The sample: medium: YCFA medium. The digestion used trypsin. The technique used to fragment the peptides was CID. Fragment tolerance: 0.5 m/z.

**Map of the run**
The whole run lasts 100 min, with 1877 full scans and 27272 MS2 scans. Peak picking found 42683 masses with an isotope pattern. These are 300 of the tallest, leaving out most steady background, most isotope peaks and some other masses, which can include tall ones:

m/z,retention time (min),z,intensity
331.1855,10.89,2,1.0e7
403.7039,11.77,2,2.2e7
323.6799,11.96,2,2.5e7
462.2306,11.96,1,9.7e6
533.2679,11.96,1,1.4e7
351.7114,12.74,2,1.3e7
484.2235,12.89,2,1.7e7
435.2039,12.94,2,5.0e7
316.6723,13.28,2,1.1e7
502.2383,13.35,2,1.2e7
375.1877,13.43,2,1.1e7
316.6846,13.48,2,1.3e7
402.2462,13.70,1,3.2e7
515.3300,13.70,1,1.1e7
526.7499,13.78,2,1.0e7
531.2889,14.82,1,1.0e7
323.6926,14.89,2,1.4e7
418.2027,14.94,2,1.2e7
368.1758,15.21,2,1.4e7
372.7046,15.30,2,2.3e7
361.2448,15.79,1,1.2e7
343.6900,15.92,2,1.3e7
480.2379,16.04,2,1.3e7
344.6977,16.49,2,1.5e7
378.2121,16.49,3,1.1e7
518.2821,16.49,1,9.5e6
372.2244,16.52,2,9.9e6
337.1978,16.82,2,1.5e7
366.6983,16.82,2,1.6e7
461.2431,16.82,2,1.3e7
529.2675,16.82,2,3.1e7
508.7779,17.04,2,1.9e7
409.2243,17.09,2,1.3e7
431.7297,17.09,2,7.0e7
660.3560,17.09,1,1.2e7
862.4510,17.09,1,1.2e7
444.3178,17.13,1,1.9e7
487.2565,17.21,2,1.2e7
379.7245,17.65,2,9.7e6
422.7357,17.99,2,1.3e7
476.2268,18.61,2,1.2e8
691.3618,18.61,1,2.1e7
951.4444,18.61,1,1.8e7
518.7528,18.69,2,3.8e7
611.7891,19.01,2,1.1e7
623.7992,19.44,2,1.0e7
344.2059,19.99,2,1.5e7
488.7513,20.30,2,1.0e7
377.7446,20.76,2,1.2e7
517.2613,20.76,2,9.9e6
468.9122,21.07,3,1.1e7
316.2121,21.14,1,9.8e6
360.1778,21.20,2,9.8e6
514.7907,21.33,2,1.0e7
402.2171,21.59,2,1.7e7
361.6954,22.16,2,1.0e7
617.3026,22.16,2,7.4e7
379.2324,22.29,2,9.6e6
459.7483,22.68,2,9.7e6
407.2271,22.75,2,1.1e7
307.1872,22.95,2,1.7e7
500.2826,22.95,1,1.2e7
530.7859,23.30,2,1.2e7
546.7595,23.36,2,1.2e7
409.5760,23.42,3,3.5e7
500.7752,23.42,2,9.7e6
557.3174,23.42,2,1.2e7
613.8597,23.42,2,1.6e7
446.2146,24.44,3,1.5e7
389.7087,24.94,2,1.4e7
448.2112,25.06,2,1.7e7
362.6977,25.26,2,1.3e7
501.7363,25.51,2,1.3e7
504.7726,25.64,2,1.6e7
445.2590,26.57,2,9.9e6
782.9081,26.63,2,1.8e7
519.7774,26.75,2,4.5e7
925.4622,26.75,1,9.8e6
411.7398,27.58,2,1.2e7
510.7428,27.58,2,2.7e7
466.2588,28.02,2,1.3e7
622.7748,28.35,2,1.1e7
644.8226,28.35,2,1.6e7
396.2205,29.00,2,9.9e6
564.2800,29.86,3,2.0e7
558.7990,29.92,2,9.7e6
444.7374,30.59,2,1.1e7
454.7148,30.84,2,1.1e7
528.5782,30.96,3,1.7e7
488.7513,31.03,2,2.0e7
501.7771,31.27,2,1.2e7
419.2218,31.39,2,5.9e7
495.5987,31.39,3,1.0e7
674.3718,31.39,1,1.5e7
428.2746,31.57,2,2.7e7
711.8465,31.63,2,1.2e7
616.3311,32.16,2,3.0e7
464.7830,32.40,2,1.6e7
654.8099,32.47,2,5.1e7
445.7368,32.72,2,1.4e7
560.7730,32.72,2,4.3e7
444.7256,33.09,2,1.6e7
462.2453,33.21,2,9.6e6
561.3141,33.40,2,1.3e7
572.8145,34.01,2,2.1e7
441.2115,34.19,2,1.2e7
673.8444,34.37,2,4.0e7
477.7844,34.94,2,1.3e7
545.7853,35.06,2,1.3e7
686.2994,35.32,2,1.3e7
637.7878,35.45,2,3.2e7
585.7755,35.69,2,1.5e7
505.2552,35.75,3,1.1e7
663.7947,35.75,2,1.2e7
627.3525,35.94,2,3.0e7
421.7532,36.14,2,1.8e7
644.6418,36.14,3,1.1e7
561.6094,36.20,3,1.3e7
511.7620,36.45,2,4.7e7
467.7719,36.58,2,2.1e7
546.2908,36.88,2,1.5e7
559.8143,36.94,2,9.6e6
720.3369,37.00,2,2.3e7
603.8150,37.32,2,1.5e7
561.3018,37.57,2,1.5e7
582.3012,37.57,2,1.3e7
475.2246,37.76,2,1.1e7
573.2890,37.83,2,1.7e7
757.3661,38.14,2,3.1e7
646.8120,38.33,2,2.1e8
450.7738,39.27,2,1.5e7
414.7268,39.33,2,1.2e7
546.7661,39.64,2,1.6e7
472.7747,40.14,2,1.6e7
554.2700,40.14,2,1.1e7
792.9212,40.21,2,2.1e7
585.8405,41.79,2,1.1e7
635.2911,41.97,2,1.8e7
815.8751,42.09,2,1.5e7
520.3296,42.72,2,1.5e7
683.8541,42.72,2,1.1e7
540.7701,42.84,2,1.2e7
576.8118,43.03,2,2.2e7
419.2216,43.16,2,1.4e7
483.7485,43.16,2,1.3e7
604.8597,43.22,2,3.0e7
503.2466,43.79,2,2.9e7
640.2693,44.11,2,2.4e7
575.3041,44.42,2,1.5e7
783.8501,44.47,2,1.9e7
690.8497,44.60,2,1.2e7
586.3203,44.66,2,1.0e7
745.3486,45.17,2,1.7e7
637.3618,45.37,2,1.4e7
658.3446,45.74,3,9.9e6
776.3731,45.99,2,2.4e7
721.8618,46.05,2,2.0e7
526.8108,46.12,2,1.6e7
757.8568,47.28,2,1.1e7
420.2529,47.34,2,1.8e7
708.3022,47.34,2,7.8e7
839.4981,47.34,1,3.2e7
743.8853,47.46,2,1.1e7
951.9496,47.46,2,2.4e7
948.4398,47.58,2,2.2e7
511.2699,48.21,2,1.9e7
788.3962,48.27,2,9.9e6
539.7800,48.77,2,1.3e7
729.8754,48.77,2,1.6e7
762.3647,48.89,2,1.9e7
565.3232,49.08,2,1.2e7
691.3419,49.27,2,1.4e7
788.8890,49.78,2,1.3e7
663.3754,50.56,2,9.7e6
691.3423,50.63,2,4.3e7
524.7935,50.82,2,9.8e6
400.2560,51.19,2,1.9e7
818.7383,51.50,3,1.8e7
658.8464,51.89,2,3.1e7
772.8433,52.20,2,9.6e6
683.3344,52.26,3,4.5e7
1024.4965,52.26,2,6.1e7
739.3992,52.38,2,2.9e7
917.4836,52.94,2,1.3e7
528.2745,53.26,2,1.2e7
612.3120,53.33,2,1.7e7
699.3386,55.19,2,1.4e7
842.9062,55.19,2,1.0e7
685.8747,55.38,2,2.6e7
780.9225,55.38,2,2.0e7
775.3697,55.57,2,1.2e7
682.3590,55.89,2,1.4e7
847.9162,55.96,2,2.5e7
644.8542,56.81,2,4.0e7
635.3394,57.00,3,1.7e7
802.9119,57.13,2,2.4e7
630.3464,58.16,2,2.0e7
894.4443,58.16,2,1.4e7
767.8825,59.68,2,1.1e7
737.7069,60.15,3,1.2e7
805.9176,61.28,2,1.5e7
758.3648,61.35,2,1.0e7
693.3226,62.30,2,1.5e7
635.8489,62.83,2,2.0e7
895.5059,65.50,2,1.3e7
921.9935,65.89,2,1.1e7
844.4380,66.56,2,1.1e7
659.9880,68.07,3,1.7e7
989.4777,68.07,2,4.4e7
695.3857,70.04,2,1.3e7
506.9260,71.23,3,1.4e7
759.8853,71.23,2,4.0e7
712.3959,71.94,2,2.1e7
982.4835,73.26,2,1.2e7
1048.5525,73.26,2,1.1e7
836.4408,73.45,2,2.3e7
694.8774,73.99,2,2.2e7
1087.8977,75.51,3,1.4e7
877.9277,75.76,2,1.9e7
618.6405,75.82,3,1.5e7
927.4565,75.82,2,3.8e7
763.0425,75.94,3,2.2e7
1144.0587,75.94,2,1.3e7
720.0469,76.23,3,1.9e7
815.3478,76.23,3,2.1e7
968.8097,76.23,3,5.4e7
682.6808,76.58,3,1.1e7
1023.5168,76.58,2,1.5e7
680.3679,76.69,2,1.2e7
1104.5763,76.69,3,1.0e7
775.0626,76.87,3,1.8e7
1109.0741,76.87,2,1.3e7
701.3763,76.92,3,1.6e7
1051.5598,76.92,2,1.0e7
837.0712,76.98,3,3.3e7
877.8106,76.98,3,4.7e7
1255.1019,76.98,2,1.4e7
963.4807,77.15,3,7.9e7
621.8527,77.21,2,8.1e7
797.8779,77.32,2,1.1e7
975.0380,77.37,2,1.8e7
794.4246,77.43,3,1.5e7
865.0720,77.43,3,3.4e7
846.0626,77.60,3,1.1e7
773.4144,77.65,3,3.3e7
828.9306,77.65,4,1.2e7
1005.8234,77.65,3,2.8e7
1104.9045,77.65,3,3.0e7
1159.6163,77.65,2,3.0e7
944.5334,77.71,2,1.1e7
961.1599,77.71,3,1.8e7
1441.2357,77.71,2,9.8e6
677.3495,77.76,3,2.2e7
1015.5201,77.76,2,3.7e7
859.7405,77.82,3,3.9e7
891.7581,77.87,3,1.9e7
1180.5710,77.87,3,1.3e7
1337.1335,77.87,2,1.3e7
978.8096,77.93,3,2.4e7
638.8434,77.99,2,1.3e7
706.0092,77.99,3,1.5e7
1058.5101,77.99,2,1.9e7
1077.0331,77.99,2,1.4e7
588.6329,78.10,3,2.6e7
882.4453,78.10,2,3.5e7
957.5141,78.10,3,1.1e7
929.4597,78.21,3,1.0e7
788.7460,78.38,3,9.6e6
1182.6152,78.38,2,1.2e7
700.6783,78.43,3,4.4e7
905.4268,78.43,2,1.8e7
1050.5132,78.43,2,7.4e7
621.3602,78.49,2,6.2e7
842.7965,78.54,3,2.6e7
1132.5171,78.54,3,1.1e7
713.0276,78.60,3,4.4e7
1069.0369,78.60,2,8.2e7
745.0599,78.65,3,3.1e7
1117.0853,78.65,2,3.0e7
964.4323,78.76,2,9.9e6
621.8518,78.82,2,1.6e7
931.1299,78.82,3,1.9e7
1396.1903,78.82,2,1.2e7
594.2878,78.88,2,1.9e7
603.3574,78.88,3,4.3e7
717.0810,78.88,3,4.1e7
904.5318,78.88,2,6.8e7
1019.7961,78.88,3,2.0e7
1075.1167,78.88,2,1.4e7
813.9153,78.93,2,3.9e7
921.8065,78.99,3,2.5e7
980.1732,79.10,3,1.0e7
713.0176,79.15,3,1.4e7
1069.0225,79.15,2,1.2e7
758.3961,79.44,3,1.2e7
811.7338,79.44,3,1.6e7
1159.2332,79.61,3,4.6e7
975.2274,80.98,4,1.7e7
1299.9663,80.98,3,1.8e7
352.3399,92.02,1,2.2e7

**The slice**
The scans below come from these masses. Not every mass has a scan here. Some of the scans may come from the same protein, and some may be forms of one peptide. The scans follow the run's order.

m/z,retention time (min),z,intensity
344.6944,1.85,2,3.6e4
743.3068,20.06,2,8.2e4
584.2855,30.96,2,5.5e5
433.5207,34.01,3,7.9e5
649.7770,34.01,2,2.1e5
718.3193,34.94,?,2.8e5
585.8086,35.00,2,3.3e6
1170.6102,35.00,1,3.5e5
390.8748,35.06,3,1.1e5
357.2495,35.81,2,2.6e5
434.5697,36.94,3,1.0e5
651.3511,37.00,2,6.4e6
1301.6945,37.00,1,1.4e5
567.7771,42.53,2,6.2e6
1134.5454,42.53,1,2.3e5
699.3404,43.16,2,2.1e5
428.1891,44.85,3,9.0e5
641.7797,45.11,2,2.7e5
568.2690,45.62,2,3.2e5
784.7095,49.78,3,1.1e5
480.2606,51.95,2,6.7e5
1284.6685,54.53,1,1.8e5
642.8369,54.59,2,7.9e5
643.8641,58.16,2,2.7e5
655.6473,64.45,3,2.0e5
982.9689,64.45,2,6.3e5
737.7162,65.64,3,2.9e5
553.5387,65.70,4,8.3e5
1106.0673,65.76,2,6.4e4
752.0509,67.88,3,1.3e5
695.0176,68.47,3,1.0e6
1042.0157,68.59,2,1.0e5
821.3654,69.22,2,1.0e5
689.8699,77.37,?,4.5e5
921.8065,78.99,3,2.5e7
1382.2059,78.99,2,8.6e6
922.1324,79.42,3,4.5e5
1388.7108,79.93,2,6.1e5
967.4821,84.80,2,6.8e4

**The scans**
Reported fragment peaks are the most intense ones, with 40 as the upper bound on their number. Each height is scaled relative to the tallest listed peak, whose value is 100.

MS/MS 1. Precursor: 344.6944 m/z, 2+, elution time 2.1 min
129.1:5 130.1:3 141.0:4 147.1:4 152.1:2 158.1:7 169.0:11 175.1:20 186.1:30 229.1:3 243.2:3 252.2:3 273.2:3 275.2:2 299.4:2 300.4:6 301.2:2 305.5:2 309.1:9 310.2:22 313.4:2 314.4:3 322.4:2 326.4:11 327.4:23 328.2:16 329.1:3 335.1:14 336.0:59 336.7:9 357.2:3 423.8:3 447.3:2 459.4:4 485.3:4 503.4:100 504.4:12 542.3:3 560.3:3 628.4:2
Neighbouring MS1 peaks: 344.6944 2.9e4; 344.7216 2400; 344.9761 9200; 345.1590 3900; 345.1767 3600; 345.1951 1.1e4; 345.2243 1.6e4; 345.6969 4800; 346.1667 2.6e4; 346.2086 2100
Possible peptides: unknown

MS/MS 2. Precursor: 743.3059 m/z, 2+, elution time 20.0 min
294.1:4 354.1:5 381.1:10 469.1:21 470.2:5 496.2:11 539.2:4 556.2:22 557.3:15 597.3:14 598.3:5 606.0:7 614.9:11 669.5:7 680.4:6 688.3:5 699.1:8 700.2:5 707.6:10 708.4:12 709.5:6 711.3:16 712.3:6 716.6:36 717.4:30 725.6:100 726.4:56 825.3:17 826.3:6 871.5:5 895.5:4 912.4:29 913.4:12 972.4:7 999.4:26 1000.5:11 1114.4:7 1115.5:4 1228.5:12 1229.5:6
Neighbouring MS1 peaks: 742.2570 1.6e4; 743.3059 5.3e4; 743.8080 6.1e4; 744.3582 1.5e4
Possible peptides:
1) EQNDSSNNTDSFK - almost certain, 99%
Fragment assignments: {"294.1": "y2+", "354.1": "b3-H2O+", "381.1": "y3+", "469.1": "b4-H2O+", "496.2": "y4+", "556.2": "b5-H2O+", "597.3": "y5+", "598.3": "y5+ iso1", "614.9": "y11++", "711.3": "y6+", "712.3": "y6+ iso1", "825.3": "y7+", "826.3": "y7+ iso1", "895.5": "y8-NH3+", "912.4": "y8+", "913.4": "y8+ iso1", "972.4": "b9-H2O+", "999.4": "y9+", "1000.5": "y9+ iso1", "1114.4": "y10+", "1115.5": "y10+ iso1", "1228.5": "y11+", "1229.5": "y11+ iso1"}

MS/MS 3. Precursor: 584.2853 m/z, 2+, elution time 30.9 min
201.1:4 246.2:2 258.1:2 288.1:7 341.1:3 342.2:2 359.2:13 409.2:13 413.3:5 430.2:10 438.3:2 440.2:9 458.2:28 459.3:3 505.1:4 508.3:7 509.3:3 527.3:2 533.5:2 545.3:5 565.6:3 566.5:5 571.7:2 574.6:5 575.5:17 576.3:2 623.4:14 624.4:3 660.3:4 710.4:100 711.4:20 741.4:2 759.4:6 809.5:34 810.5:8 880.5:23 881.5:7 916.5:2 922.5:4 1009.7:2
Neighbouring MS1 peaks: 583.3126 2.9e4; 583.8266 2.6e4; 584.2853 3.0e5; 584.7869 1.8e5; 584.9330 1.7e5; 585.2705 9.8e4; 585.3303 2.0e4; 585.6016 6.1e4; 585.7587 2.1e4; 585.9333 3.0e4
Possible peptides:
1) TGEAVSDVYAR - almost certain, 99%
Fragment assignments: {"246.2": "y2+", "288.1": "b3+", "341.1": "b4-H2O+", "359.2": "b4+", "409.2": "y3+", "430.2": "a5+", "458.2": "b5+", "459.3": "b5+ iso1", "508.3": "y4+", "509.3": "y4+ iso1", "527.3": "b6-H2O+", "545.3": "b6+", "575.5": "prec-H2O++", "623.4": "y5+", "624.4": "y5+ iso1", "660.3": "b7+", "710.4": "y6+", "711.4": "y6+ iso1", "741.4": "b8-H2O+", "759.4": "b8+", "809.5": "y7+", "810.5": "y7+ iso1", "880.5": "y8+", "881.5": "y8+ iso1", "922.5": "b9+"}

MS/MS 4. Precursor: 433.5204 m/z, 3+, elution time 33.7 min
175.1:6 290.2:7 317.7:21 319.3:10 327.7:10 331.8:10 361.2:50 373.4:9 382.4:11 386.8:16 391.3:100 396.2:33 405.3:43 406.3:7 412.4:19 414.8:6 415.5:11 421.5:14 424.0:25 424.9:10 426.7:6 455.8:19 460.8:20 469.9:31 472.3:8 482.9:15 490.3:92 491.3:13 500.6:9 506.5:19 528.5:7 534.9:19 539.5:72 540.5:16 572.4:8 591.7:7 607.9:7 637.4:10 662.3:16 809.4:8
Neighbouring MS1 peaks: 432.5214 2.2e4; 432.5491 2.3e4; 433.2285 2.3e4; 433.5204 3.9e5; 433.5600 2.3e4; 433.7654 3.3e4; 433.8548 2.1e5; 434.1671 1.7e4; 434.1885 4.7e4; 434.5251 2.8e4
Possible peptides:
1) TEHM(ox)FFEADR - almost certain, 99%
Fragment assignments: {"175.1": "y1+", "290.2": "y2+", "319.3": "y5++", "331.8": "b5++", "361.2": "y3+", "396.2": "b6-H2O++", "405.3": "b6++", "460.8": "b7-H2O++", "469.9": "b7++", "472.3": "y4-H2O+", "490.3": "y4+", "491.3": "y4+ iso1", "534.9": "y8++", "637.4": "y5+", "662.3": "b5+", "809.4": "b6+"}

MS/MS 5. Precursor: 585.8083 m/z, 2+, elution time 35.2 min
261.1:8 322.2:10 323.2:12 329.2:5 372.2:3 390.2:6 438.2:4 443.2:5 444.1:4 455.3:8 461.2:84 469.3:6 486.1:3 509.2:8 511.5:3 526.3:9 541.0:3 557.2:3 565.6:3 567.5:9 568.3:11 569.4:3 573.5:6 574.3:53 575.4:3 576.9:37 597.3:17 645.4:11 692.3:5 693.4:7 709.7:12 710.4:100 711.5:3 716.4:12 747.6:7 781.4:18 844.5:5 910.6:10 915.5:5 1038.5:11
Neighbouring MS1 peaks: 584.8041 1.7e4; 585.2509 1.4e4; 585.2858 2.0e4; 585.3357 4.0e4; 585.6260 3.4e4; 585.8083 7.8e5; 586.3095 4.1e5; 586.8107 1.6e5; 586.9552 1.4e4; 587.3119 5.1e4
Possible peptides:
1) LAAAQAAIAEQN - almost certain, 99%
Fragment assignments: {"261.1": "y2+", "372.2": "y3-H2O+", "390.2": "y3+", "438.2": "b5-NH3+", "443.2": "y4-H2O+", "455.3": "b5+", "461.2": "y4+", "509.2": "b6-NH3+", "526.3": "b6+", "557.2": "y5-NH3+", "574.3": "y5+", "575.4": "y5+ iso1", "576.9": "prec-H2O++", "597.3": "b7+", "645.4": "y6+", "692.3": "b8-H2O+", "693.4": "b8-NH3+", "710.4": "b8+", "711.5": "b8+ iso1", "716.4": "y7+", "781.4": "b9+", "844.5": "y8+", "910.6": "b10+", "915.5": "y9+", "1038.5": "b11+"}

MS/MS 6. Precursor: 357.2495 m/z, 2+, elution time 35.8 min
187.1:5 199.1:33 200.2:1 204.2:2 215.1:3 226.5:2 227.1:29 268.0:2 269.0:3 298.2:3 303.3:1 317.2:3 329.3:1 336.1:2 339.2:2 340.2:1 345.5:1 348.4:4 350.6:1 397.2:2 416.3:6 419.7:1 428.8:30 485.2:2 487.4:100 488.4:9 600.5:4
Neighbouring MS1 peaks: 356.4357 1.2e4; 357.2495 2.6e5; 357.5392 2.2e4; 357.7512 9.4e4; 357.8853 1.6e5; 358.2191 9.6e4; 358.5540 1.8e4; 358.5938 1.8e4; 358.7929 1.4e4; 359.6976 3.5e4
Possible peptides:
1) LIAVIGK - almost certain, 98%
Fragment assignments: {"187.1": "y2-NH3+", "199.1": "a2+", "227.1": "b2+", "298.2": "b3+", "317.2": "y3+", "348.4": "prec-H2O++", "397.2": "b4+", "416.3": "y4+", "487.4": "y5+", "488.4": "y5+ iso1", "600.5": "y6+"}

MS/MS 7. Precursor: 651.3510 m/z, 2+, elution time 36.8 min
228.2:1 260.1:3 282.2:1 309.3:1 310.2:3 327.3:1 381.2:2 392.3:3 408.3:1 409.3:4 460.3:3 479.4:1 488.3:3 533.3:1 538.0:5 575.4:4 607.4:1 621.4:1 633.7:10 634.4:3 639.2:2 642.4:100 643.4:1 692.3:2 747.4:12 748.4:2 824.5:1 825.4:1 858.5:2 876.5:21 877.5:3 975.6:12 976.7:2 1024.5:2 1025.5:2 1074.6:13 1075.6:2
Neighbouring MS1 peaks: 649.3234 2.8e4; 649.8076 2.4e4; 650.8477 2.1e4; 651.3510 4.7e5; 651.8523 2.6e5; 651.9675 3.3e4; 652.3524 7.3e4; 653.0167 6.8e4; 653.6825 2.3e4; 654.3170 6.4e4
Possible peptides:
1) QVVVETADAEIK - almost certain, 99%
Fragment assignments: {"228.2": "b2+", "260.1": "y2+", "310.2": "b3-NH3+", "327.3": "b3+", "408.3": "b4-H2O+", "409.3": "b4-NH3+", "460.3": "y4+", "488.3": "y9++", "538.0": "y10++", "575.4": "y5+", "642.4": "prec-H2O++", "747.4": "y7+", "748.4": "y7+ iso1", "824.5": "b8-H2O+", "858.5": "y8-H2O+", "876.5": "y8+", "877.5": "y8+ iso1", "975.6": "y9+", "976.7": "y9+ iso1", "1074.6": "y10+", "1075.6": "y10+ iso1"}

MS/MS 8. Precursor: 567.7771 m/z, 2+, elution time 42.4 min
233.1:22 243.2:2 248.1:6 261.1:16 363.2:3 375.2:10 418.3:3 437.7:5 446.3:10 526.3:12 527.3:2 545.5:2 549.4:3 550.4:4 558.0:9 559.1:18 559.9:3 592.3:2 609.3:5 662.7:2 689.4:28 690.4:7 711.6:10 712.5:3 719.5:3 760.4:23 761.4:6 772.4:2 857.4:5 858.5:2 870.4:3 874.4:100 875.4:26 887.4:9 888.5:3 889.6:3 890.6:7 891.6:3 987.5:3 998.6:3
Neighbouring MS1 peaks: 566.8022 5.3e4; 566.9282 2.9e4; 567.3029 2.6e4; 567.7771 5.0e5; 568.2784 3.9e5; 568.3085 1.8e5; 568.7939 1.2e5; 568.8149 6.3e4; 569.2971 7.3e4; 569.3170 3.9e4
Possible peptides:
1) FLNAYYDTK - almost certain, 99%
Fragment assignments: {"233.1": "a2+", "243.2": "b2-H2O+", "248.1": "y2+", "261.1": "b2+", "363.2": "y3+", "375.2": "b3+", "418.3": "a4+", "437.7": "y7++", "446.3": "b4+", "526.3": "y4+", "527.3": "y4+ iso1", "559.1": "prec-H2O++", "592.3": "b5-NH3+", "609.3": "b5+", "689.4": "y5+", "690.4": "y5+ iso1", "760.4": "y6+", "761.4": "y6+ iso1", "772.4": "b6+", "857.4": "y7-NH3+", "858.5": "y7-NH3+ iso1", "870.4": "b7-NH3+", "874.4": "y7+", "875.4": "y7+ iso1", "887.4": "b7+", "888.5": "b7+ iso1", "987.5": "y8+"}

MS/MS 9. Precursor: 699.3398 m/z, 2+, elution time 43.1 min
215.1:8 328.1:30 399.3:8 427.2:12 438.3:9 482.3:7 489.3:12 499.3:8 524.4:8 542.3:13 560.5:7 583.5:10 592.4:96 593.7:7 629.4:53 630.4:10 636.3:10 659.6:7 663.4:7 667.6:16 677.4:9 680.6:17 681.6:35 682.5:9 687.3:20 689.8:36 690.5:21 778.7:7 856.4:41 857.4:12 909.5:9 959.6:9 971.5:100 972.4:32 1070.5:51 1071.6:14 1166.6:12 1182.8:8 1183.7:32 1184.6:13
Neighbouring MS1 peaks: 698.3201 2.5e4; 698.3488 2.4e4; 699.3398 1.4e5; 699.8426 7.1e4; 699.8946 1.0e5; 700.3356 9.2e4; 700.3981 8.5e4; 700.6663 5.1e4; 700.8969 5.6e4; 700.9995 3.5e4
Possible peptides:
1) TILVDYGM(ox)EQGR - almost certain, 99%
Fragment assignments: {"215.1": "b2+ or y2-NH3+", "328.1": "b3+", "399.3": "a4+", "489.3": "y4+", "524.4": "b5-H2O+", "542.3": "b5+", "583.5": "y10-H2O++", "592.4": "y10++", "636.3": "y5+", "690.5": "prec-H2O++", "856.4": "y7+", "857.4": "y7+ iso1", "909.5": "b8+", "971.5": "y8+", "972.4": "y8+ iso1", "1070.5": "y9+", "1071.6": "y9+ iso1", "1166.6": "b10+", "1183.7": "y10+", "1184.6": "y10+ iso1"}

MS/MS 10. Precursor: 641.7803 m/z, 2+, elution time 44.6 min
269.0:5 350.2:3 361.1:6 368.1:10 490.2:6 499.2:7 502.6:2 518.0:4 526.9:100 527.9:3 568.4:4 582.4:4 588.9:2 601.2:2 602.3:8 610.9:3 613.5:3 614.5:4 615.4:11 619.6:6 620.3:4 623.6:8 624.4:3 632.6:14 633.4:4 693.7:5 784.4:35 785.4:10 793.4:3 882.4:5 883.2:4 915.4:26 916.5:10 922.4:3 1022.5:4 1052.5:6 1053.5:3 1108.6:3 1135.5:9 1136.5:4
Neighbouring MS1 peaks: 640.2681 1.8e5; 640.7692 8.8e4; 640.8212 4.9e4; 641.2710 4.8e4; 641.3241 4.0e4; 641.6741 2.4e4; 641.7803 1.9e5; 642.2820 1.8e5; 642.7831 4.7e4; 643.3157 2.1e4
Compared with scan 4, the neutral mass is about 15.99 Da lighter. Shared peaks include scan 4's y3+ and y4+. Moved by the same mass, divided by the ion's charge: that scan's b6+ to 793.4, y8++ to 526.9.
Possible peptides:
1) TEHMFFEADR - almost certain, 99%
Fragment assignments: {"350.2": "b3-H2O+", "361.1": "y3+", "368.1": "b3+", "490.2": "y4+", "499.2": "b4+", "526.9": "y8++", "620.3": "y5-NH3+", "632.6": "prec-H2O++", "784.4": "y6+", "785.4": "y6+ iso1", "793.4": "b6+", "915.4": "y7+", "916.5": "y7+ iso1", "922.4": "b7+", "1052.5": "y8+", "1053.5": "y8+ iso1"}

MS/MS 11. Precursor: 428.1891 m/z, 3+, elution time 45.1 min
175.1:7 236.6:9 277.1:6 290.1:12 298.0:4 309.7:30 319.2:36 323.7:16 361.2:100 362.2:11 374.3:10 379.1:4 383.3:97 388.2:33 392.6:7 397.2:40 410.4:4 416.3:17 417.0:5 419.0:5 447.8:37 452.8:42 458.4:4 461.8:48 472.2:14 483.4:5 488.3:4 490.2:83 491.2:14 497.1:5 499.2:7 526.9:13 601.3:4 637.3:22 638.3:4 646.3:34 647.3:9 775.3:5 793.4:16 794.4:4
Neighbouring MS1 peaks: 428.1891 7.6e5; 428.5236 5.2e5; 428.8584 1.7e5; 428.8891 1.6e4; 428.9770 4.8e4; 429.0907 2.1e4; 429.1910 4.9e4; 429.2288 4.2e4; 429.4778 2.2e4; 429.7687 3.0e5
The same neutral mass as scan 10, at another charge. Shared peaks include that scan's b4+, b6+, y3+, y4+ and y8++.
Possible peptides:
1) TEHMFFEADR - almost certain, 99%
Fragment assignments: {"175.1": "y1+", "290.1": "y2+", "319.2": "y5++", "323.7": "b5++", "361.2": "y3+", "362.2": "y3+ iso1", "388.2": "b6-H2O++", "392.6": "y6++", "397.2": "b6++", "452.8": "b7-H2O++", "458.4": "y7++", "461.8": "b7++", "472.2": "y4-H2O+", "488.3": "b8-H2O++", "490.2": "y4+", "491.2": "y4+ iso1", "497.1": "b8++", "499.2": "b4+", "526.9": "y8++", "637.3": "y5+", "638.3": "y5+ iso1", "646.3": "b5+", "647.3": "b5+ iso1", "775.3": "b6-H2O+", "793.4": "b6+", "794.4": "b6+ iso1"}

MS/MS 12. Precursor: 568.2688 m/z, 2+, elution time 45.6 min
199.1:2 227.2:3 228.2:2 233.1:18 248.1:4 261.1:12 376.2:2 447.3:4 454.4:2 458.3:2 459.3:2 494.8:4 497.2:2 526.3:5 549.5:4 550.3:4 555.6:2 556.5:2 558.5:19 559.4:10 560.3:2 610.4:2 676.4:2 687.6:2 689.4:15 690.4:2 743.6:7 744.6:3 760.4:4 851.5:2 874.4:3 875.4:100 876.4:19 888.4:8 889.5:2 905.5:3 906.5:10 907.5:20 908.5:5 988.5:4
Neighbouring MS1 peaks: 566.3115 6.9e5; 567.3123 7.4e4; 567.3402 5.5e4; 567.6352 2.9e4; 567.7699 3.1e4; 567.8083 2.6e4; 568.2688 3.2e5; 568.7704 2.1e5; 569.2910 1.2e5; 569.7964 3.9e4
Compared with scan 8, this peptide measures about 0.98 Da heavier. Shared peaks include that scan's b2+, y2+, y4+, y5+ and y6+.
Possible peptides:
1) FLN(deam)AYYDTK - almost certain, 99%
Fragment assignments: {"233.1": "a2+", "248.1": "y2+", "261.1": "b2+", "376.2": "b3+", "447.3": "b4+", "494.8": "y8++", "526.3": "y4+", "610.4": "b5+", "689.4": "y5+", "690.4": "y5+ iso1", "760.4": "y6+", "875.4": "y7+", "876.4": "y7+ iso1", "888.4": "b7+", "889.5": "b7+ iso1", "988.5": "y8+"}

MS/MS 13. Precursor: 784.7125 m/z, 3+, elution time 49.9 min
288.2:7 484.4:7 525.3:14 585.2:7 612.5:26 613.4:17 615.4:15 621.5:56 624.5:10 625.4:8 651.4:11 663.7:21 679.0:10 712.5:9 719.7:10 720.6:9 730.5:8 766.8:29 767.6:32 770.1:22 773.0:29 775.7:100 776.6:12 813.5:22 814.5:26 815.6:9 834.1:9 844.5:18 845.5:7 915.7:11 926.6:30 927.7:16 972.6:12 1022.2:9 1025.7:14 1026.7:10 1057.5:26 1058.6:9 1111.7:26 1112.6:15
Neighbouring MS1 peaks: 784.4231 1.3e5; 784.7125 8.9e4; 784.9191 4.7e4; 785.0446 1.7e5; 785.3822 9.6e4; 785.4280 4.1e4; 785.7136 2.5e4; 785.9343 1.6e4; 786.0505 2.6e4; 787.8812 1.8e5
Possible peptides:
1) LVHTAEPFTDPGDGTGAYNVYK - highly likely, 90%
Fragment assignments: {"612.5": "y12-H2O++", "621.5": "y12++", "624.5": "b12-H2O++", "651.4": "b6+", "679.0": "y13++", "719.7": "b14++", "730.5": "b7-H2O+", "770.1": "b15++", "814.5": "y7+", "815.6": "y7+ iso1", "834.1": "b17++", "915.7": "b18++ or y8+", "972.6": "y9+", "1022.2": "b20++", "1111.7": "b10+", "1112.6": "b10+ iso1"}

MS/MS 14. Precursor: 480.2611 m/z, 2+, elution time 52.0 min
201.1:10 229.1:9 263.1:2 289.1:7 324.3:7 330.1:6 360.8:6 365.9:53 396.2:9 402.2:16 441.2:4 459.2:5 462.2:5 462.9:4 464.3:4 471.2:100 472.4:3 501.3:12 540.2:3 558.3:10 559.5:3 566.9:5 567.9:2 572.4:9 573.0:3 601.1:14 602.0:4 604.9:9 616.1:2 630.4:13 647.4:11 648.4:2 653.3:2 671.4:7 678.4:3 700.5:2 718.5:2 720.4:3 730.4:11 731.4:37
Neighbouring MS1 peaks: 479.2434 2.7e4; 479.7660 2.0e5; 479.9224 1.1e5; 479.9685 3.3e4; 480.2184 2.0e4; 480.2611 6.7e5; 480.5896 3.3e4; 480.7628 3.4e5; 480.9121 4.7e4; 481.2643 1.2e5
Possible peptides:
1) DLTEVLNR - almost certain, 99%
Fragment assignments: {"201.1": "a2+", "229.1": "b2+", "289.1": "y2+", "330.1": "b3+", "402.2": "y3+", "441.2": "b4-H2O+", "459.2": "b4+", "471.2": "prec-H2O++", "501.3": "y4+", "540.2": "b5-H2O+", "558.3": "b5+", "630.4": "y5+", "653.3": "b6-H2O+", "671.4": "b6+", "731.4": "y6+"}

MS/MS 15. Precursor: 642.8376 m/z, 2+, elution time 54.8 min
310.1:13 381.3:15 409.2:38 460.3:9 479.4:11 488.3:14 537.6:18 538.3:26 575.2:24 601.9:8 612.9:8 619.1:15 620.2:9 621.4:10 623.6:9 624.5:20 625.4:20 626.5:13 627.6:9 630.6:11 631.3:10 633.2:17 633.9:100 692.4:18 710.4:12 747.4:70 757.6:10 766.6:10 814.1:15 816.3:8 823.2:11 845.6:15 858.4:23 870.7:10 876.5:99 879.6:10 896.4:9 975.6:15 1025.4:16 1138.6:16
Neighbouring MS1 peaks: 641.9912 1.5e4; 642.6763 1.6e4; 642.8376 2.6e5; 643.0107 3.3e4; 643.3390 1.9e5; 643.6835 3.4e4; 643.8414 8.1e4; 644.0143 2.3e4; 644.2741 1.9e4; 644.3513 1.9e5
Relative to scan 7, this peptide measures about 17.03 Da lighter. Shared peaks include that scan's y4+, y5+, y7+, y8+, y9+ and y9++. Moved by the same mass: that scan's b3+ to 310.1.
Possible peptides:
1) (pyro)-QVVVETADAEIK - almost certain, 99%
Fragment assignments: {"310.1": "b3+", "381.3": "a4+", "409.2": "b4+", "460.3": "y4+", "488.3": "y9++", "538.3": "b5+", "575.2": "y5+", "621.4": "b6-H2O+", "633.9": "prec-H2O++", "692.4": "b7-H2O+", "710.4": "b7+", "747.4": "y7+", "876.5": "y8+", "896.4": "b9+", "975.6": "y9+", "1025.4": "b10+", "1138.6": "b11+"}

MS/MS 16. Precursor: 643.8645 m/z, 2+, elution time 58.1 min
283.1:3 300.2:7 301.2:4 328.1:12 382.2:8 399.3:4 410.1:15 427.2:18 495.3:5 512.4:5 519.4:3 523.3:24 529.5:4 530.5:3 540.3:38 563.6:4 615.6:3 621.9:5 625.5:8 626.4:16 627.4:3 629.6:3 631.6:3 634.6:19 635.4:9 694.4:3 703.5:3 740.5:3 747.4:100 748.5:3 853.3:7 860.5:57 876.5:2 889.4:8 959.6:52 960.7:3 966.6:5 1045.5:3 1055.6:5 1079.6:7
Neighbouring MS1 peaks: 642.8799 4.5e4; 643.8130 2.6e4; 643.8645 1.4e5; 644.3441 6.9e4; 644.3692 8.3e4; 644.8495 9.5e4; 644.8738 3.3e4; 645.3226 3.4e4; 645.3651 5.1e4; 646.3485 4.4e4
Possible peptides:
1) GGNVVIPSFAIGR - almost certain, 99%
Fragment assignments: {"300.2": "a4+", "328.1": "b4+", "410.1": "b5-NH3+", "427.2": "b5+", "512.4": "a6+", "523.3": "b6-NH3+", "540.3": "b6+", "634.6": "prec-H2O++", "747.4": "y7+", "748.5": "y7+ iso1", "860.5": "y8+", "959.6": "y9+", "960.7": "y9+ iso1", "1055.6": "b11+"}

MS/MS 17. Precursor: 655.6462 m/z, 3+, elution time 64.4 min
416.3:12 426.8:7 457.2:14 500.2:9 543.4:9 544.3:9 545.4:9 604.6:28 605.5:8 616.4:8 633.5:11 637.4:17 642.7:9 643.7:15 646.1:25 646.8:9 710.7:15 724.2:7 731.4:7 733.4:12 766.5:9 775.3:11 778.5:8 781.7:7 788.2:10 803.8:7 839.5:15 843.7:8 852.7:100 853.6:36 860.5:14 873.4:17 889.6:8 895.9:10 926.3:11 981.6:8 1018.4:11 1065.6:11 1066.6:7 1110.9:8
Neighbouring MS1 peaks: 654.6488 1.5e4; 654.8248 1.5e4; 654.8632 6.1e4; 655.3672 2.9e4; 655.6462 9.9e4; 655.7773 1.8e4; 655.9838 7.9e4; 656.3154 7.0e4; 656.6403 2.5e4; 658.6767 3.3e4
Possible peptides:
1) LEGAEPLYTMEDAEGAIR - almost certain, 99%
Fragment assignments: {"416.3": "y4+", "500.2": "b5+", "545.4": "y5+", "616.4": "y6+", "710.7": "b13++", "731.4": "y7+", "733.4": "y13++", "766.5": "b14-H2O++", "775.3": "b14++", "803.8": "b15++", "839.5": "b16++", "860.5": "y8+", "873.4": "b8+", "895.9": "b17++"}

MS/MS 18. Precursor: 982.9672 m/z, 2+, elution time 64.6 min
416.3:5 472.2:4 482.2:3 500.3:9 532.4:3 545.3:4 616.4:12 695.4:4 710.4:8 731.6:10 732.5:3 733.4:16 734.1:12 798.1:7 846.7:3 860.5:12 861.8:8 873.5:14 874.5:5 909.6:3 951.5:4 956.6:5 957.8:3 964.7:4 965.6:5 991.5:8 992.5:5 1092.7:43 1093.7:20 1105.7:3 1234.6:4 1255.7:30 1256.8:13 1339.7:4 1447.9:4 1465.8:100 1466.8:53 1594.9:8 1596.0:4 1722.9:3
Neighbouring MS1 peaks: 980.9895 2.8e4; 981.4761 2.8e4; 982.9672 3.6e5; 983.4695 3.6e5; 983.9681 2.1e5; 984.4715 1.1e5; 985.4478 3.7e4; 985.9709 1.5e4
The same neutral mass as scan 17, at another charge and at about the same time. Recurring here: that scan's b5+, b8+, y4+, y5+, y6+, y7+, y8+ and y13++.
Possible peptides:
1) LEGAEPLYTMEDAEGAIR - almost certain, 99%
Fragment assignments: {"416.3": "y4+", "472.2": "a5+", "482.2": "b5-H2O+", "500.3": "b5+", "545.3": "y5+", "616.4": "y6+", "710.4": "b7+", "731.6": "y7+", "732.5": "y7+ iso1", "733.4": "y13++", "798.1": "y14++", "860.5": "y8+", "873.5": "b8+", "874.5": "b8+ iso1", "956.6": "b9-H2O+", "991.5": "y9+", "992.5": "y9+ iso1", "1092.7": "y10+", "1093.7": "y10+ iso1", "1105.7": "b10+", "1234.6": "b11+", "1255.7": "y11+", "1256.8": "y11+ iso1", "1447.9": "y13-H2O+", "1465.8": "y13+", "1466.8": "y13+ iso1", "1594.9": "y14+", "1596.0": "y14+ iso1", "1722.9": "y16+"}

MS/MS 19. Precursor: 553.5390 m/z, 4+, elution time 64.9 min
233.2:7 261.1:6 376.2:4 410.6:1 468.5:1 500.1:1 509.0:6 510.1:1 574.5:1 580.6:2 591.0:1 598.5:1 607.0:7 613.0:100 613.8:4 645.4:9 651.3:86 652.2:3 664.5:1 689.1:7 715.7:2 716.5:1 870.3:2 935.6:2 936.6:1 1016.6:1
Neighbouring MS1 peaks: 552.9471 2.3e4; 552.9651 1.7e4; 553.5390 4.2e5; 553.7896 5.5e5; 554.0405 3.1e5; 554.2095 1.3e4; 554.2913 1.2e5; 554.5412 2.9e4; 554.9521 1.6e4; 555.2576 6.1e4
Possible peptides:
1) FLDPPLHEFVPTEDADIKK - highly likely, 90%
Fragment assignments: {"233.2": "a2+", "261.1": "b2+", "376.2": "b3+", "509.0": "y9++", "613.0": "y16+++", "645.4": "y17-H2O+++ or y17-NH3+++", "651.3": "y17+++", "1016.6": "y9+"}

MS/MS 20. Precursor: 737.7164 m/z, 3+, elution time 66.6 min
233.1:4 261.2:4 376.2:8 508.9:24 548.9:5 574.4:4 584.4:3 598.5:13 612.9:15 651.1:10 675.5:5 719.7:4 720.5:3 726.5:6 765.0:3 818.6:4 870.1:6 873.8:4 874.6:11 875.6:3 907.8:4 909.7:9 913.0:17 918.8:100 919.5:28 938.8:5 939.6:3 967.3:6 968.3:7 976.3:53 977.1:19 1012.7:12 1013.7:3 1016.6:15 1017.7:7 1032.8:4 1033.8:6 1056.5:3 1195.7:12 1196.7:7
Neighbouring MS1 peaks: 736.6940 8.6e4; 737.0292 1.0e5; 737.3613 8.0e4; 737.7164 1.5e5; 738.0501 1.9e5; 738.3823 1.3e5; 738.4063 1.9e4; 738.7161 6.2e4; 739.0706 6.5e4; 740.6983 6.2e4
The same neutral mass as scan 19, in a different charge state, but 2 min later. The peaks in common include scan 19's b2+, b3+, y9+, y9++, y16+++ and y17+++.
Possible peptides:
1) FLDPPLHEFVPTEDADIKK - almost certain, 99%
Fragment assignments: {"233.1": "a2+", "261.2": "b2+", "376.2": "b3+", "508.9": "y9++", "548.9": "b9++", "574.4": "y5+", "598.5": "b10++", "612.9": "y16+++", "651.1": "y17+++", "765.0": "y13++", "818.6": "y7+", "870.1": "y15++", "909.7": "y16-H2O++", "918.8": "y16++", "976.3": "y17++", "1016.6": "y9+", "1017.7": "y9+ iso1", "1195.7": "b10+", "1196.7": "b10+ iso1"}

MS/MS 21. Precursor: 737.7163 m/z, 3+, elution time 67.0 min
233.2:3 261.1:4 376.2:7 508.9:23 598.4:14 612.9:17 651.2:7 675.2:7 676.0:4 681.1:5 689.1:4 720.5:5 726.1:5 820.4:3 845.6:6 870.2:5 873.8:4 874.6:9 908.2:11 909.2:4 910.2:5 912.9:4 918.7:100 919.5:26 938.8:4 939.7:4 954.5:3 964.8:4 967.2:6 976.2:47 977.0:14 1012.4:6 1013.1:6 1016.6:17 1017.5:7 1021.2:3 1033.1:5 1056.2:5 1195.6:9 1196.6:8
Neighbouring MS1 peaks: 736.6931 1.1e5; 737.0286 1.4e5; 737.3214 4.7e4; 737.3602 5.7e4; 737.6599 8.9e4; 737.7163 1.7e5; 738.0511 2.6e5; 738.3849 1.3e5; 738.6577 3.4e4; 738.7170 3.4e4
Same neutral mass as scan 19, in a different charge state, but 2 min later. The peaks in common include that scan's b2+, b3+, y9+, y9++, y16+++ and y17+++.
Possible peptides:
1) FLDPPLHEFVPTEDADIKK - almost certain, 99%
Fragment assignments: {"233.2": "a2+", "261.1": "b2+", "376.2": "b3+", "508.9": "y9++", "598.4": "b10++", "612.9": "y16+++", "651.2": "y17+++", "820.4": "b7+", "870.2": "y15++", "918.7": "y16++", "967.2": "y17-H2O++", "976.2": "y17++", "1016.6": "y9+", "1017.5": "y9+ iso1", "1195.6": "b10+", "1196.6": "b10+ iso1"}

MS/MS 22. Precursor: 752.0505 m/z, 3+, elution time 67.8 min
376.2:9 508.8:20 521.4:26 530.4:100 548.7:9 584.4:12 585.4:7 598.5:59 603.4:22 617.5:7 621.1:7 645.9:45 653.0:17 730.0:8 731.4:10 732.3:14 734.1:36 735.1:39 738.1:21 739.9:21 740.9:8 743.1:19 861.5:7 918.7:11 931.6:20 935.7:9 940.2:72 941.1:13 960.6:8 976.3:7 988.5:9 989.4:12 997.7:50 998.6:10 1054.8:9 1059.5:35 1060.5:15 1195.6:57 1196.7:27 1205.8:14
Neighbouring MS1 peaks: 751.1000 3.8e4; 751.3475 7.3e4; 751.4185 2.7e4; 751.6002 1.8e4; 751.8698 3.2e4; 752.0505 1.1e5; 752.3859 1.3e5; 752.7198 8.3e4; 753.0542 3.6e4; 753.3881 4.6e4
Against scan 20, this peptide measures about 43.00 Da heavier. Shared peaks include that scan's b3+, b9++, b10+ and b10++. Shifted by that mass, divided by the ion's charge: that scan's y5+ to 617.5, y7+ to 861.5, y9+ to 1059.5, y9++ to 530.4, y16++ to 940.2.
Possible peptides:
1) FLDPPLHEFVPTEDADIK(carb)K - highly likely, 85%
Fragment assignments: {"376.2": "b3+", "521.4": "y9-H2O++", "530.4": "y9++", "548.7": "b9++", "598.5": "b10++", "617.5": "y5+", "621.1": "y16-H2O+++", "732.3": "y6+", "861.5": "y7+", "940.2": "y16++", "988.5": "y17-H2O++", "997.7": "y17++", "1054.8": "b18++", "1059.5": "y9+", "1060.5": "y9+ iso1", "1195.6": "b10+", "1196.7": "b10+ iso1"}

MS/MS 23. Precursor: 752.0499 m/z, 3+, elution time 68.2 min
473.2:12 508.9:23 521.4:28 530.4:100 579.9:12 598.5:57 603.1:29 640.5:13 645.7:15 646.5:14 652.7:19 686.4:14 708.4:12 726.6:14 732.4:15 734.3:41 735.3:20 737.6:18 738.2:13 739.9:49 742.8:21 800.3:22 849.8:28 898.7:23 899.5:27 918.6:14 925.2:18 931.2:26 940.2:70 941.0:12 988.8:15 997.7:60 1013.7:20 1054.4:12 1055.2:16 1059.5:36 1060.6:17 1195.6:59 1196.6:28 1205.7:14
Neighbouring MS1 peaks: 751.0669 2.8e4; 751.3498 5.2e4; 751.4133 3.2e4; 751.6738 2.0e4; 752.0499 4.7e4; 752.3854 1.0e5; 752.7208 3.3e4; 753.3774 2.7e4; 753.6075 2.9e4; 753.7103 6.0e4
Possible peptides:
1) FLDPPLHEFVPTEDADIK(carb)K - less likely, 35%
Fragment assignments: {"473.2": "b4+", "521.4": "y9-H2O++", "530.4": "y9++", "579.9": "y10++", "598.5": "b10++", "732.4": "y6+", "940.2": "y16++", "997.7": "y17++", "1054.4": "y18++ or b18++", "1059.5": "y9+", "1060.6": "y9+ iso1", "1195.6": "b10+", "1196.6": "b10+ iso1"}

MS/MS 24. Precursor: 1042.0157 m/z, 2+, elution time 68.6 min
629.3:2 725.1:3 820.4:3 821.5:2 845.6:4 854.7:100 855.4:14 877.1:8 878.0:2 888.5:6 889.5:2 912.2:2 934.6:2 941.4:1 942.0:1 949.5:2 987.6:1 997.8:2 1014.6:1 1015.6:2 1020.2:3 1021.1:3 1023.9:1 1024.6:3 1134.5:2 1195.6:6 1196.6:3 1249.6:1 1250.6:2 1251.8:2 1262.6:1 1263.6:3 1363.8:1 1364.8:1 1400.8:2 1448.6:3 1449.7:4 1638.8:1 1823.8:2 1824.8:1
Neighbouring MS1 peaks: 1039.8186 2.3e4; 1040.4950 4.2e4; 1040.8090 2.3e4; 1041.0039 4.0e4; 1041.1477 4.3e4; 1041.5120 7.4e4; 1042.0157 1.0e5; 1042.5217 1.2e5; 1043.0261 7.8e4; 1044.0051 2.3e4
Compared with scan 21, this peptide measures about 128.11 Da lighter. Recurring here: scan 21's b7+ and b10+. Moved by the same mass, divided by the ion's charge: that scan's y9+ to 888.5 (y8+ here), y16++ to 854.7 (y15++ here), y17++ to 912.2 (y16++ here).
Possible peptides:
1) FLDPPLHEFVPTEDADIK - highly likely, 90%
Fragment assignments: {"820.4": "b7+", "821.5": "b7+ iso1", "845.6": "y15-H2O++", "854.7": "y15++", "888.5": "y8+", "889.5": "y8+ iso1", "912.2": "y16++", "949.5": "b8+", "1195.6": "b10+", "1196.6": "b10+ iso1", "1263.6": "y11+", "1823.8": "b16+", "1824.8": "b16+ iso1"}

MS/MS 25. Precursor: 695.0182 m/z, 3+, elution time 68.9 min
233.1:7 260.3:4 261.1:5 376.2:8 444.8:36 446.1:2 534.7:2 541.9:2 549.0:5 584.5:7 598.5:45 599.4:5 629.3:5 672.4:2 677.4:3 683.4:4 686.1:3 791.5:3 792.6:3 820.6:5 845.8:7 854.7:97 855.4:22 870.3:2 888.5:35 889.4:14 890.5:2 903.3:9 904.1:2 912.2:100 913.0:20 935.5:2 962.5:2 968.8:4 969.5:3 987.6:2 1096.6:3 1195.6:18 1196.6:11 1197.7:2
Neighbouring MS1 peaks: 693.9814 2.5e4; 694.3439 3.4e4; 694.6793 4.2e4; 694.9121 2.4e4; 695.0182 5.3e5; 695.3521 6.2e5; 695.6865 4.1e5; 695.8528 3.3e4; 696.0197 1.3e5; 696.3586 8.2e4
The same neutral mass as scan 24, in a different charge state and at about the same time. Shared peaks include scan 24's b7+, b10+, y8+, y15++ and y16++.
Possible peptides:
1) FLDPPLHEFVPTEDADIK - almost certain, 99%
Fragment assignments: {"233.1": "a2+", "260.3": "y2+", "261.1": "b2+", "376.2": "b3+", "444.8": "y8++", "549.0": "b9++", "598.5": "b10++", "672.4": "y6-H2O+", "683.4": "b6+", "791.5": "y7+", "820.6": "b7+", "854.7": "y15++", "888.5": "y8+", "889.4": "y8+ iso1", "903.3": "y16-H2O++ or b16-H2O++", "912.2": "y16++", "968.8": "y17++", "987.6": "y9+", "1096.6": "b9+", "1195.6": "b10+", "1196.6": "b10+ iso1"}

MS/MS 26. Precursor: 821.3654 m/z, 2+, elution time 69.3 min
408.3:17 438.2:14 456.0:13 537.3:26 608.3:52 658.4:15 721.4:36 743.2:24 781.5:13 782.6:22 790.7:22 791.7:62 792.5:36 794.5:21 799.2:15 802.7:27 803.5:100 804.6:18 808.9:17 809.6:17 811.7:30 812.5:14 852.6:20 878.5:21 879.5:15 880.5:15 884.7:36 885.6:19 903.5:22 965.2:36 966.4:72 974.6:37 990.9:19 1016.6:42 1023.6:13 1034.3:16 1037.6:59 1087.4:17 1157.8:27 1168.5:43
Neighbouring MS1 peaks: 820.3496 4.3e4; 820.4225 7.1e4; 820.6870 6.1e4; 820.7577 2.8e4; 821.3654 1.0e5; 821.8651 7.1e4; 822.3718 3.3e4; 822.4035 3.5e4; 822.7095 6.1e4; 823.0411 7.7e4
Possible peptides:
1) EADGTMANMIAEFNK - almost certain, 99%
Fragment assignments: {"408.3": "y3+", "537.3": "y4+", "608.3": "y5+", "721.4": "y6+", "966.4": "y8+", "1034.3": "b10+", "1037.6": "y9+", "1087.4": "b11-H2O+", "1168.5": "y10+"}

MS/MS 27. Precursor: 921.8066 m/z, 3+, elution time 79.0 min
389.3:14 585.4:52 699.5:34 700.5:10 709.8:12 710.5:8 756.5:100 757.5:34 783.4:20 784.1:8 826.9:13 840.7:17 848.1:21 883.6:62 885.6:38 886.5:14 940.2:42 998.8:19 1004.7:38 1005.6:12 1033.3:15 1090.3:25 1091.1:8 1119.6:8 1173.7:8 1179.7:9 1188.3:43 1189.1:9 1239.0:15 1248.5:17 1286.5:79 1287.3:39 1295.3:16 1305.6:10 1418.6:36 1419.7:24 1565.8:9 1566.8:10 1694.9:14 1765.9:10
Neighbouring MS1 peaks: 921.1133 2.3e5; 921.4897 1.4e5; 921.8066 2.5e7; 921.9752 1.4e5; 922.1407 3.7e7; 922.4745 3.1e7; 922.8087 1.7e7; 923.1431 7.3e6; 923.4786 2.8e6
Possible peptides:
1) ILPYQQNDFEGLFEALEGNPVTIR - almost certain, 99%
Fragment assignments: {"389.3": "y3+", "585.4": "y5+", "699.5": "y6+", "700.5": "y6+ iso1", "709.8": "b12++", "756.5": "y7+", "757.5": "y7+ iso1", "783.4": "b13++", "848.1": "b14++", "883.6": "b15++", "885.6": "y8+", "886.5": "y8+ iso1", "940.2": "b16++", "998.8": "y9+", "1004.7": "b17++", "1033.3": "b18++", "1090.3": "b19++", "1119.6": "b9+", "1188.3": "b21++", "1239.0": "b22++", "1248.5": "b10+", "1286.5": "b23-H2O++", "1295.3": "b23++", "1305.6": "b11+", "1418.6": "b12+", "1419.7": "b12+ iso1", "1565.8": "b13+", "1566.8": "b13+ iso1", "1694.9": "b14+", "1765.9": "b15+"}

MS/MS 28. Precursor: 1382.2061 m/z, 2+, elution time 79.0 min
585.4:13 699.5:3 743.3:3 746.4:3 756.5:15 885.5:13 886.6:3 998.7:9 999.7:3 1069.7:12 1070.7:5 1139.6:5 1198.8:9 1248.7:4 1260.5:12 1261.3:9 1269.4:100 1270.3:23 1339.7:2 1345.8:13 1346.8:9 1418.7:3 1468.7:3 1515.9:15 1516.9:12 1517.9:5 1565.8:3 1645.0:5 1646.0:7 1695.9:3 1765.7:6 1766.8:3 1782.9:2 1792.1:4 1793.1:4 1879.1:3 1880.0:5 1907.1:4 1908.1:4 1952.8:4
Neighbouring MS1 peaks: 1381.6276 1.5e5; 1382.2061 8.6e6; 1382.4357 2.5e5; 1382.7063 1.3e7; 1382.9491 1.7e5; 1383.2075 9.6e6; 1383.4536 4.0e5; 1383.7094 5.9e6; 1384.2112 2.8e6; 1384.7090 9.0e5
Same neutral mass as scan 27, in a different charge state and at about the same time. Recurring here: that scan's b10+, b12+, b13+, y5+, y6+, y7+, y8+ and y9+.
Possible peptides:
1) ILPYQQNDFEGLFEALEGNPVTIR - almost certain, 99%
Fragment assignments: {"585.4": "y5+", "699.5": "y6+", "756.5": "y7+", "885.5": "y8+", "886.6": "y8+ iso1", "998.7": "y9+", "999.7": "y9+ iso1", "1069.7": "y10+", "1070.7": "y10+ iso1", "1198.8": "y11+", "1248.7": "b10+", "1269.4": "y22++", "1345.8": "y12+", "1346.8": "y12+ iso1", "1418.7": "b12+", "1515.9": "y14+", "1516.9": "y14+ iso1", "1565.8": "b13+", "1645.0": "y15+", "1646.0": "y15+ iso1", "1792.1": "y16+", "1793.1": "y16+ iso1", "1879.1": "b16+", "1907.1": "y17+", "1908.1": "y17+ iso1"}

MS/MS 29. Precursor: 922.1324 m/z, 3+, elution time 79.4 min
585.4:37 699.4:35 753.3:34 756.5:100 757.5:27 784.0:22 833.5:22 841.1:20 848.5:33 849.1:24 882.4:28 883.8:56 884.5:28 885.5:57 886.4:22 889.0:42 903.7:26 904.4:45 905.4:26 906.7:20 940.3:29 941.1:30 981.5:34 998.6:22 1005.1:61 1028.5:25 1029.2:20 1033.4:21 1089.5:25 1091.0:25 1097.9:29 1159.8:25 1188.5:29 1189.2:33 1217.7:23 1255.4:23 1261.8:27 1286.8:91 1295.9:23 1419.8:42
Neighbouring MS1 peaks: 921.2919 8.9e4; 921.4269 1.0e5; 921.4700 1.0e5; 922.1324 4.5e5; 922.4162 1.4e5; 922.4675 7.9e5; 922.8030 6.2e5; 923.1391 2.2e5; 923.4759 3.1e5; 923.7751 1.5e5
Possible peptides:
1) ILPYQQN(deam)DFEGLFEALEGNPVTIR - about even, 50%
2) ILPYQQ(deam)NDFEGLFEALEGNPVTIR - less likely, 20%
3) ILPYQ(deam)QNDFEGLFEALEGNPVTIR - less likely, 20%
Fragment assignments for the leading candidate: {"585.4": "y5+", "699.4": "y6+", "756.5": "y7+", "757.5": "y7+ iso1", "784.0": "b13++", "848.5": "b14++", "883.8": "b15++", "885.5": "y8+", "886.4": "y8+ iso1", "940.3": "b16++", "981.5": "y9-NH3+", "998.6": "y9+", "1005.1": "b17++", "1033.4": "b18++", "1091.0": "b19++", "1188.5": "b21++", "1286.8": "b23-H2O++", "1295.9": "b23++", "1419.8": "b12+"}

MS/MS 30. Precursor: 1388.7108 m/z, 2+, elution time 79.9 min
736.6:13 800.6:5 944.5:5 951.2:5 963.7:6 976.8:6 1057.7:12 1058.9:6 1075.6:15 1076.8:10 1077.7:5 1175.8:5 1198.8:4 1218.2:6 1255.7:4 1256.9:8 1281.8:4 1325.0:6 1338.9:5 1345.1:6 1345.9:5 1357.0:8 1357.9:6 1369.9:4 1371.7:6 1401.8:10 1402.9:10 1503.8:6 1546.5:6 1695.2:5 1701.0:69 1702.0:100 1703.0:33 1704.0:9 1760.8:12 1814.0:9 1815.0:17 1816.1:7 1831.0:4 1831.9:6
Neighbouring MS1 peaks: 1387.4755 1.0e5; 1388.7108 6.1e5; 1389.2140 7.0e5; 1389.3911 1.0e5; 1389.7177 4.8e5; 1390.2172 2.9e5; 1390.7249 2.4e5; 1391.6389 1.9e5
Possible peptides:
1) VFEDAGITELPTTPEEFVADLQ(deam)LIK - about even, 40%
2) VFEDAGITELPTTPEEFVADLQLIK with an M+1 precursor - less likely, 20%
Fragment assignments for the leading candidate: {"944.5": "b9-H2O+", "963.7": "y17-H2O++", "1057.7": "b10-H2O+", "1058.9": "b10-H2O+ iso1", "1075.6": "b10+", "1076.8": "b10+ iso1", "1255.7": "b12-H2O+", "1402.9": "y12+", "1503.8": "y13+", "1702.0": "y15+", "1703.0": "y15+ iso1", "1815.0": "y16+", "1816.1": "y16+ iso1"}

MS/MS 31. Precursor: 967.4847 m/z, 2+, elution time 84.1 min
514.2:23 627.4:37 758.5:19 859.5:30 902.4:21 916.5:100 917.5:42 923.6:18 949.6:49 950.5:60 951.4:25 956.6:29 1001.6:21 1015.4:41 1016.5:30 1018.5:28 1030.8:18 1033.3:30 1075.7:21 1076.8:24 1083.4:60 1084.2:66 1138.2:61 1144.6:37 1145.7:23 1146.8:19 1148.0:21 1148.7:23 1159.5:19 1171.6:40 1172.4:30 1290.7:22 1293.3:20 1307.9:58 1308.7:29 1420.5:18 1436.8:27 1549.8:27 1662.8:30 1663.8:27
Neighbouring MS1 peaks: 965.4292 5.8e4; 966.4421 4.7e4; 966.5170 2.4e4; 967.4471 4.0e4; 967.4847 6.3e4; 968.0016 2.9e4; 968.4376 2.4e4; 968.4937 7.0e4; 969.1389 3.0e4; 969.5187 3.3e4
Possible peptides:
1) AAGANLEYEVGTMIEIPR - almost certain, 99%
Fragment assignments: {"514.2": "y4+", "627.4": "y5+", "758.5": "y6+", "859.5": "y7+", "902.4": "b9-NH3+", "916.5": "y8+", "917.5": "y8+ iso1", "1001.6": "b10-NH3+", "1015.4": "y9+", "1016.5": "y9+ iso1", "1018.5": "b10+", "1075.7": "b11+", "1144.6": "y10+", "1145.7": "y10+ iso1", "1159.5": "b12-NH3+", "1290.7": "y11-NH3+", "1307.9": "y11+", "1308.7": "y11+ iso1", "1436.8": "y12+", "1549.8": "y13+ or b15+", "1662.8": "b16+"}

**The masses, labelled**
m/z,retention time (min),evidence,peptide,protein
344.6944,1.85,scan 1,unknown,-
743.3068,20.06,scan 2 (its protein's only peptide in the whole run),EQNDSSNNTDSFK,NOL1/NOP2/sun family putative RNA methylase (A0A1M5SS35) (rests on one peptide)
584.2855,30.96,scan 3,TGEAVSDVYAR,Metallo-beta-lactamase family protein (A0A1M6ARH5)
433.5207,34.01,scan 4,TEHM(ox)FFEADR,"Pyruvate, phosphate dikinase (A0A1M5W8Z3)"
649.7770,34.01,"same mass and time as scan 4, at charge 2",TEHM(ox)FFEADR,"Pyruvate, phosphate dikinase (A0A1M5W8Z3)"
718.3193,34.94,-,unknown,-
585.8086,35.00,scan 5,LAAAQAAIAEQN,"Pyruvate, phosphate dikinase (A0A1M5W8Z3)"
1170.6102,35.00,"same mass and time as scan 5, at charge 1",LAAAQAAIAEQN,"Pyruvate, phosphate dikinase (A0A1M5W8Z3)"
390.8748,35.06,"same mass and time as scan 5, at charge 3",LAAAQAAIAEQN,"Pyruvate, phosphate dikinase (A0A1M5W8Z3)"
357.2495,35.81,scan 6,LIAVIGK,Metallo-beta-lactamase family protein (A0A1M6ARH5)
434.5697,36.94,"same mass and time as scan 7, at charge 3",QVVVETADAEIK,"Pyruvate, phosphate dikinase (A0A1M5W8Z3)"
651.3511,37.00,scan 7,QVVVETADAEIK,"Pyruvate, phosphate dikinase (A0A1M5W8Z3)"
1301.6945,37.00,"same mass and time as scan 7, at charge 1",QVVVETADAEIK,"Pyruvate, phosphate dikinase (A0A1M5W8Z3)"
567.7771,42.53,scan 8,FLNAYYDTK,"Pyruvate, phosphate dikinase (A0A1M5W8Z3)"
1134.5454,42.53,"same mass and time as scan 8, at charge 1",FLNAYYDTK,"Pyruvate, phosphate dikinase (A0A1M5W8Z3)"
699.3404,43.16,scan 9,TILVDYGM(ox)EQGR,Metallo-beta-lactamase family protein (A0A1M6ARH5)
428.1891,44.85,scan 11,TEHMFFEADR,"Pyruvate, phosphate dikinase (A0A1M5W8Z3)"
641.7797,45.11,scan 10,TEHMFFEADR,"Pyruvate, phosphate dikinase (A0A1M5W8Z3)"
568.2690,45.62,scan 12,FLN(deam)AYYDTK,"Pyruvate, phosphate dikinase (A0A1M5W8Z3)"
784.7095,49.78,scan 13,LVHTAEPFTDPGDGTGAYNVYK,"ABC-type glycerol-3-phosphate transport system, substrate-binding protein (A0A1M6APG3)"
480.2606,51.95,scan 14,DLTEVLNR,Metallo-beta-lactamase family protein (A0A1M6ARH5)
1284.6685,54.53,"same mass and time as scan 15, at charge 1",(pyro)-QVVVETADAEIK,"Pyruvate, phosphate dikinase (A0A1M5W8Z3)"
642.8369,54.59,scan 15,(pyro)-QVVVETADAEIK,"Pyruvate, phosphate dikinase (A0A1M5W8Z3)"
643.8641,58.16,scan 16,GGNVVIPSFAIGR,Metallo-beta-lactamase family protein (A0A1M6ARH5)
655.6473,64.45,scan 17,LEGAEPLYTMEDAEGAIR,Metallo-beta-lactamase family protein (A0A1M6ARH5)
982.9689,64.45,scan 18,LEGAEPLYTMEDAEGAIR,Metallo-beta-lactamase family protein (A0A1M6ARH5)
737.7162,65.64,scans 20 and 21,FLDPPLHEFVPTEDADIKK,"Pyruvate, phosphate dikinase (A0A1M5W8Z3)"
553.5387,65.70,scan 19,FLDPPLHEFVPTEDADIKK,"Pyruvate, phosphate dikinase (A0A1M5W8Z3)"
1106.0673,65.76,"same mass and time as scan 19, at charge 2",FLDPPLHEFVPTEDADIKK,"Pyruvate, phosphate dikinase (A0A1M5W8Z3)"
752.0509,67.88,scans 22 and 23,FLDPPLHEFVPTEDADIK(carb)K,"Pyruvate, phosphate dikinase (A0A1M5W8Z3)"
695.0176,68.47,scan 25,FLDPPLHEFVPTEDADIK,"Pyruvate, phosphate dikinase (A0A1M5W8Z3)"
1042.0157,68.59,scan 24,FLDPPLHEFVPTEDADIK,"Pyruvate, phosphate dikinase (A0A1M5W8Z3)"
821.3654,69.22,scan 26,EADGTMANMIAEFNK,"ABC-type glycerol-3-phosphate transport system, substrate-binding protein (A0A1M6APG3)"
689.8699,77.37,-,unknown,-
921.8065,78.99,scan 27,ILPYQQNDFEGLFEALEGNPVTIR,"Pyruvate, phosphate dikinase (A0A1M5W8Z3)"
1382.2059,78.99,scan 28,ILPYQQNDFEGLFEALEGNPVTIR,"Pyruvate, phosphate dikinase (A0A1M5W8Z3)"
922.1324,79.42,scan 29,ILPYQQN(deam)DFEGLFEALEGNPVTIR (site uncertain),"Pyruvate, phosphate dikinase (A0A1M5W8Z3)"
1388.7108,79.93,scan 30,VFEDAGITELPTTPEEFVADLQ(deam)LIK (only a guess),"ABC-type glycerol-3-phosphate transport system, substrate-binding protein (A0A1M6APG3), if the peptide is right"
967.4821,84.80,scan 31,AAGANLEYEVGTMIEIPR,"Pyruvate, phosphate dikinase (A0A1M5W8Z3)"

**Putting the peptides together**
- Scans 3, 6, 9, 14, 16, 17 and 18: 6 peptides of Metallo-beta-lactamase family protein (SAMN02745229_03008, A0A1M6ARH5, Butyrivibrio fibrisolvens). These scans cover residues 25-36, 117-134, 227-234, 239-251, 485-495 and 503-509 of its 534 residues.
- Scans 4, 5, 7, 8, 10, 11, 12, 15, 19, 20, 21, 22, 24, 25, 27, 28, 29 and 31: 8 peptides of Pyruvate, phosphate dikinase (SAMN02745229_00955, A0A1M5W8Z3, Butyrivibrio fibrisolvens). These scans cover residues 565-574, 597-639, 723-752, 789-797 and 868-879 of its 879 residues. Scan 23 may belong here too.
- Scans 13 and 26: 2 peptides of ABC-type glycerol-3-phosphate transport system, substrate-binding protein (SAMN02745229_02996, A0A1M6APG3, Butyrivibrio fibrisolvens). These scans cover residues 94-108 and 261-282 of its 485 residues. Scan 30 may belong here too.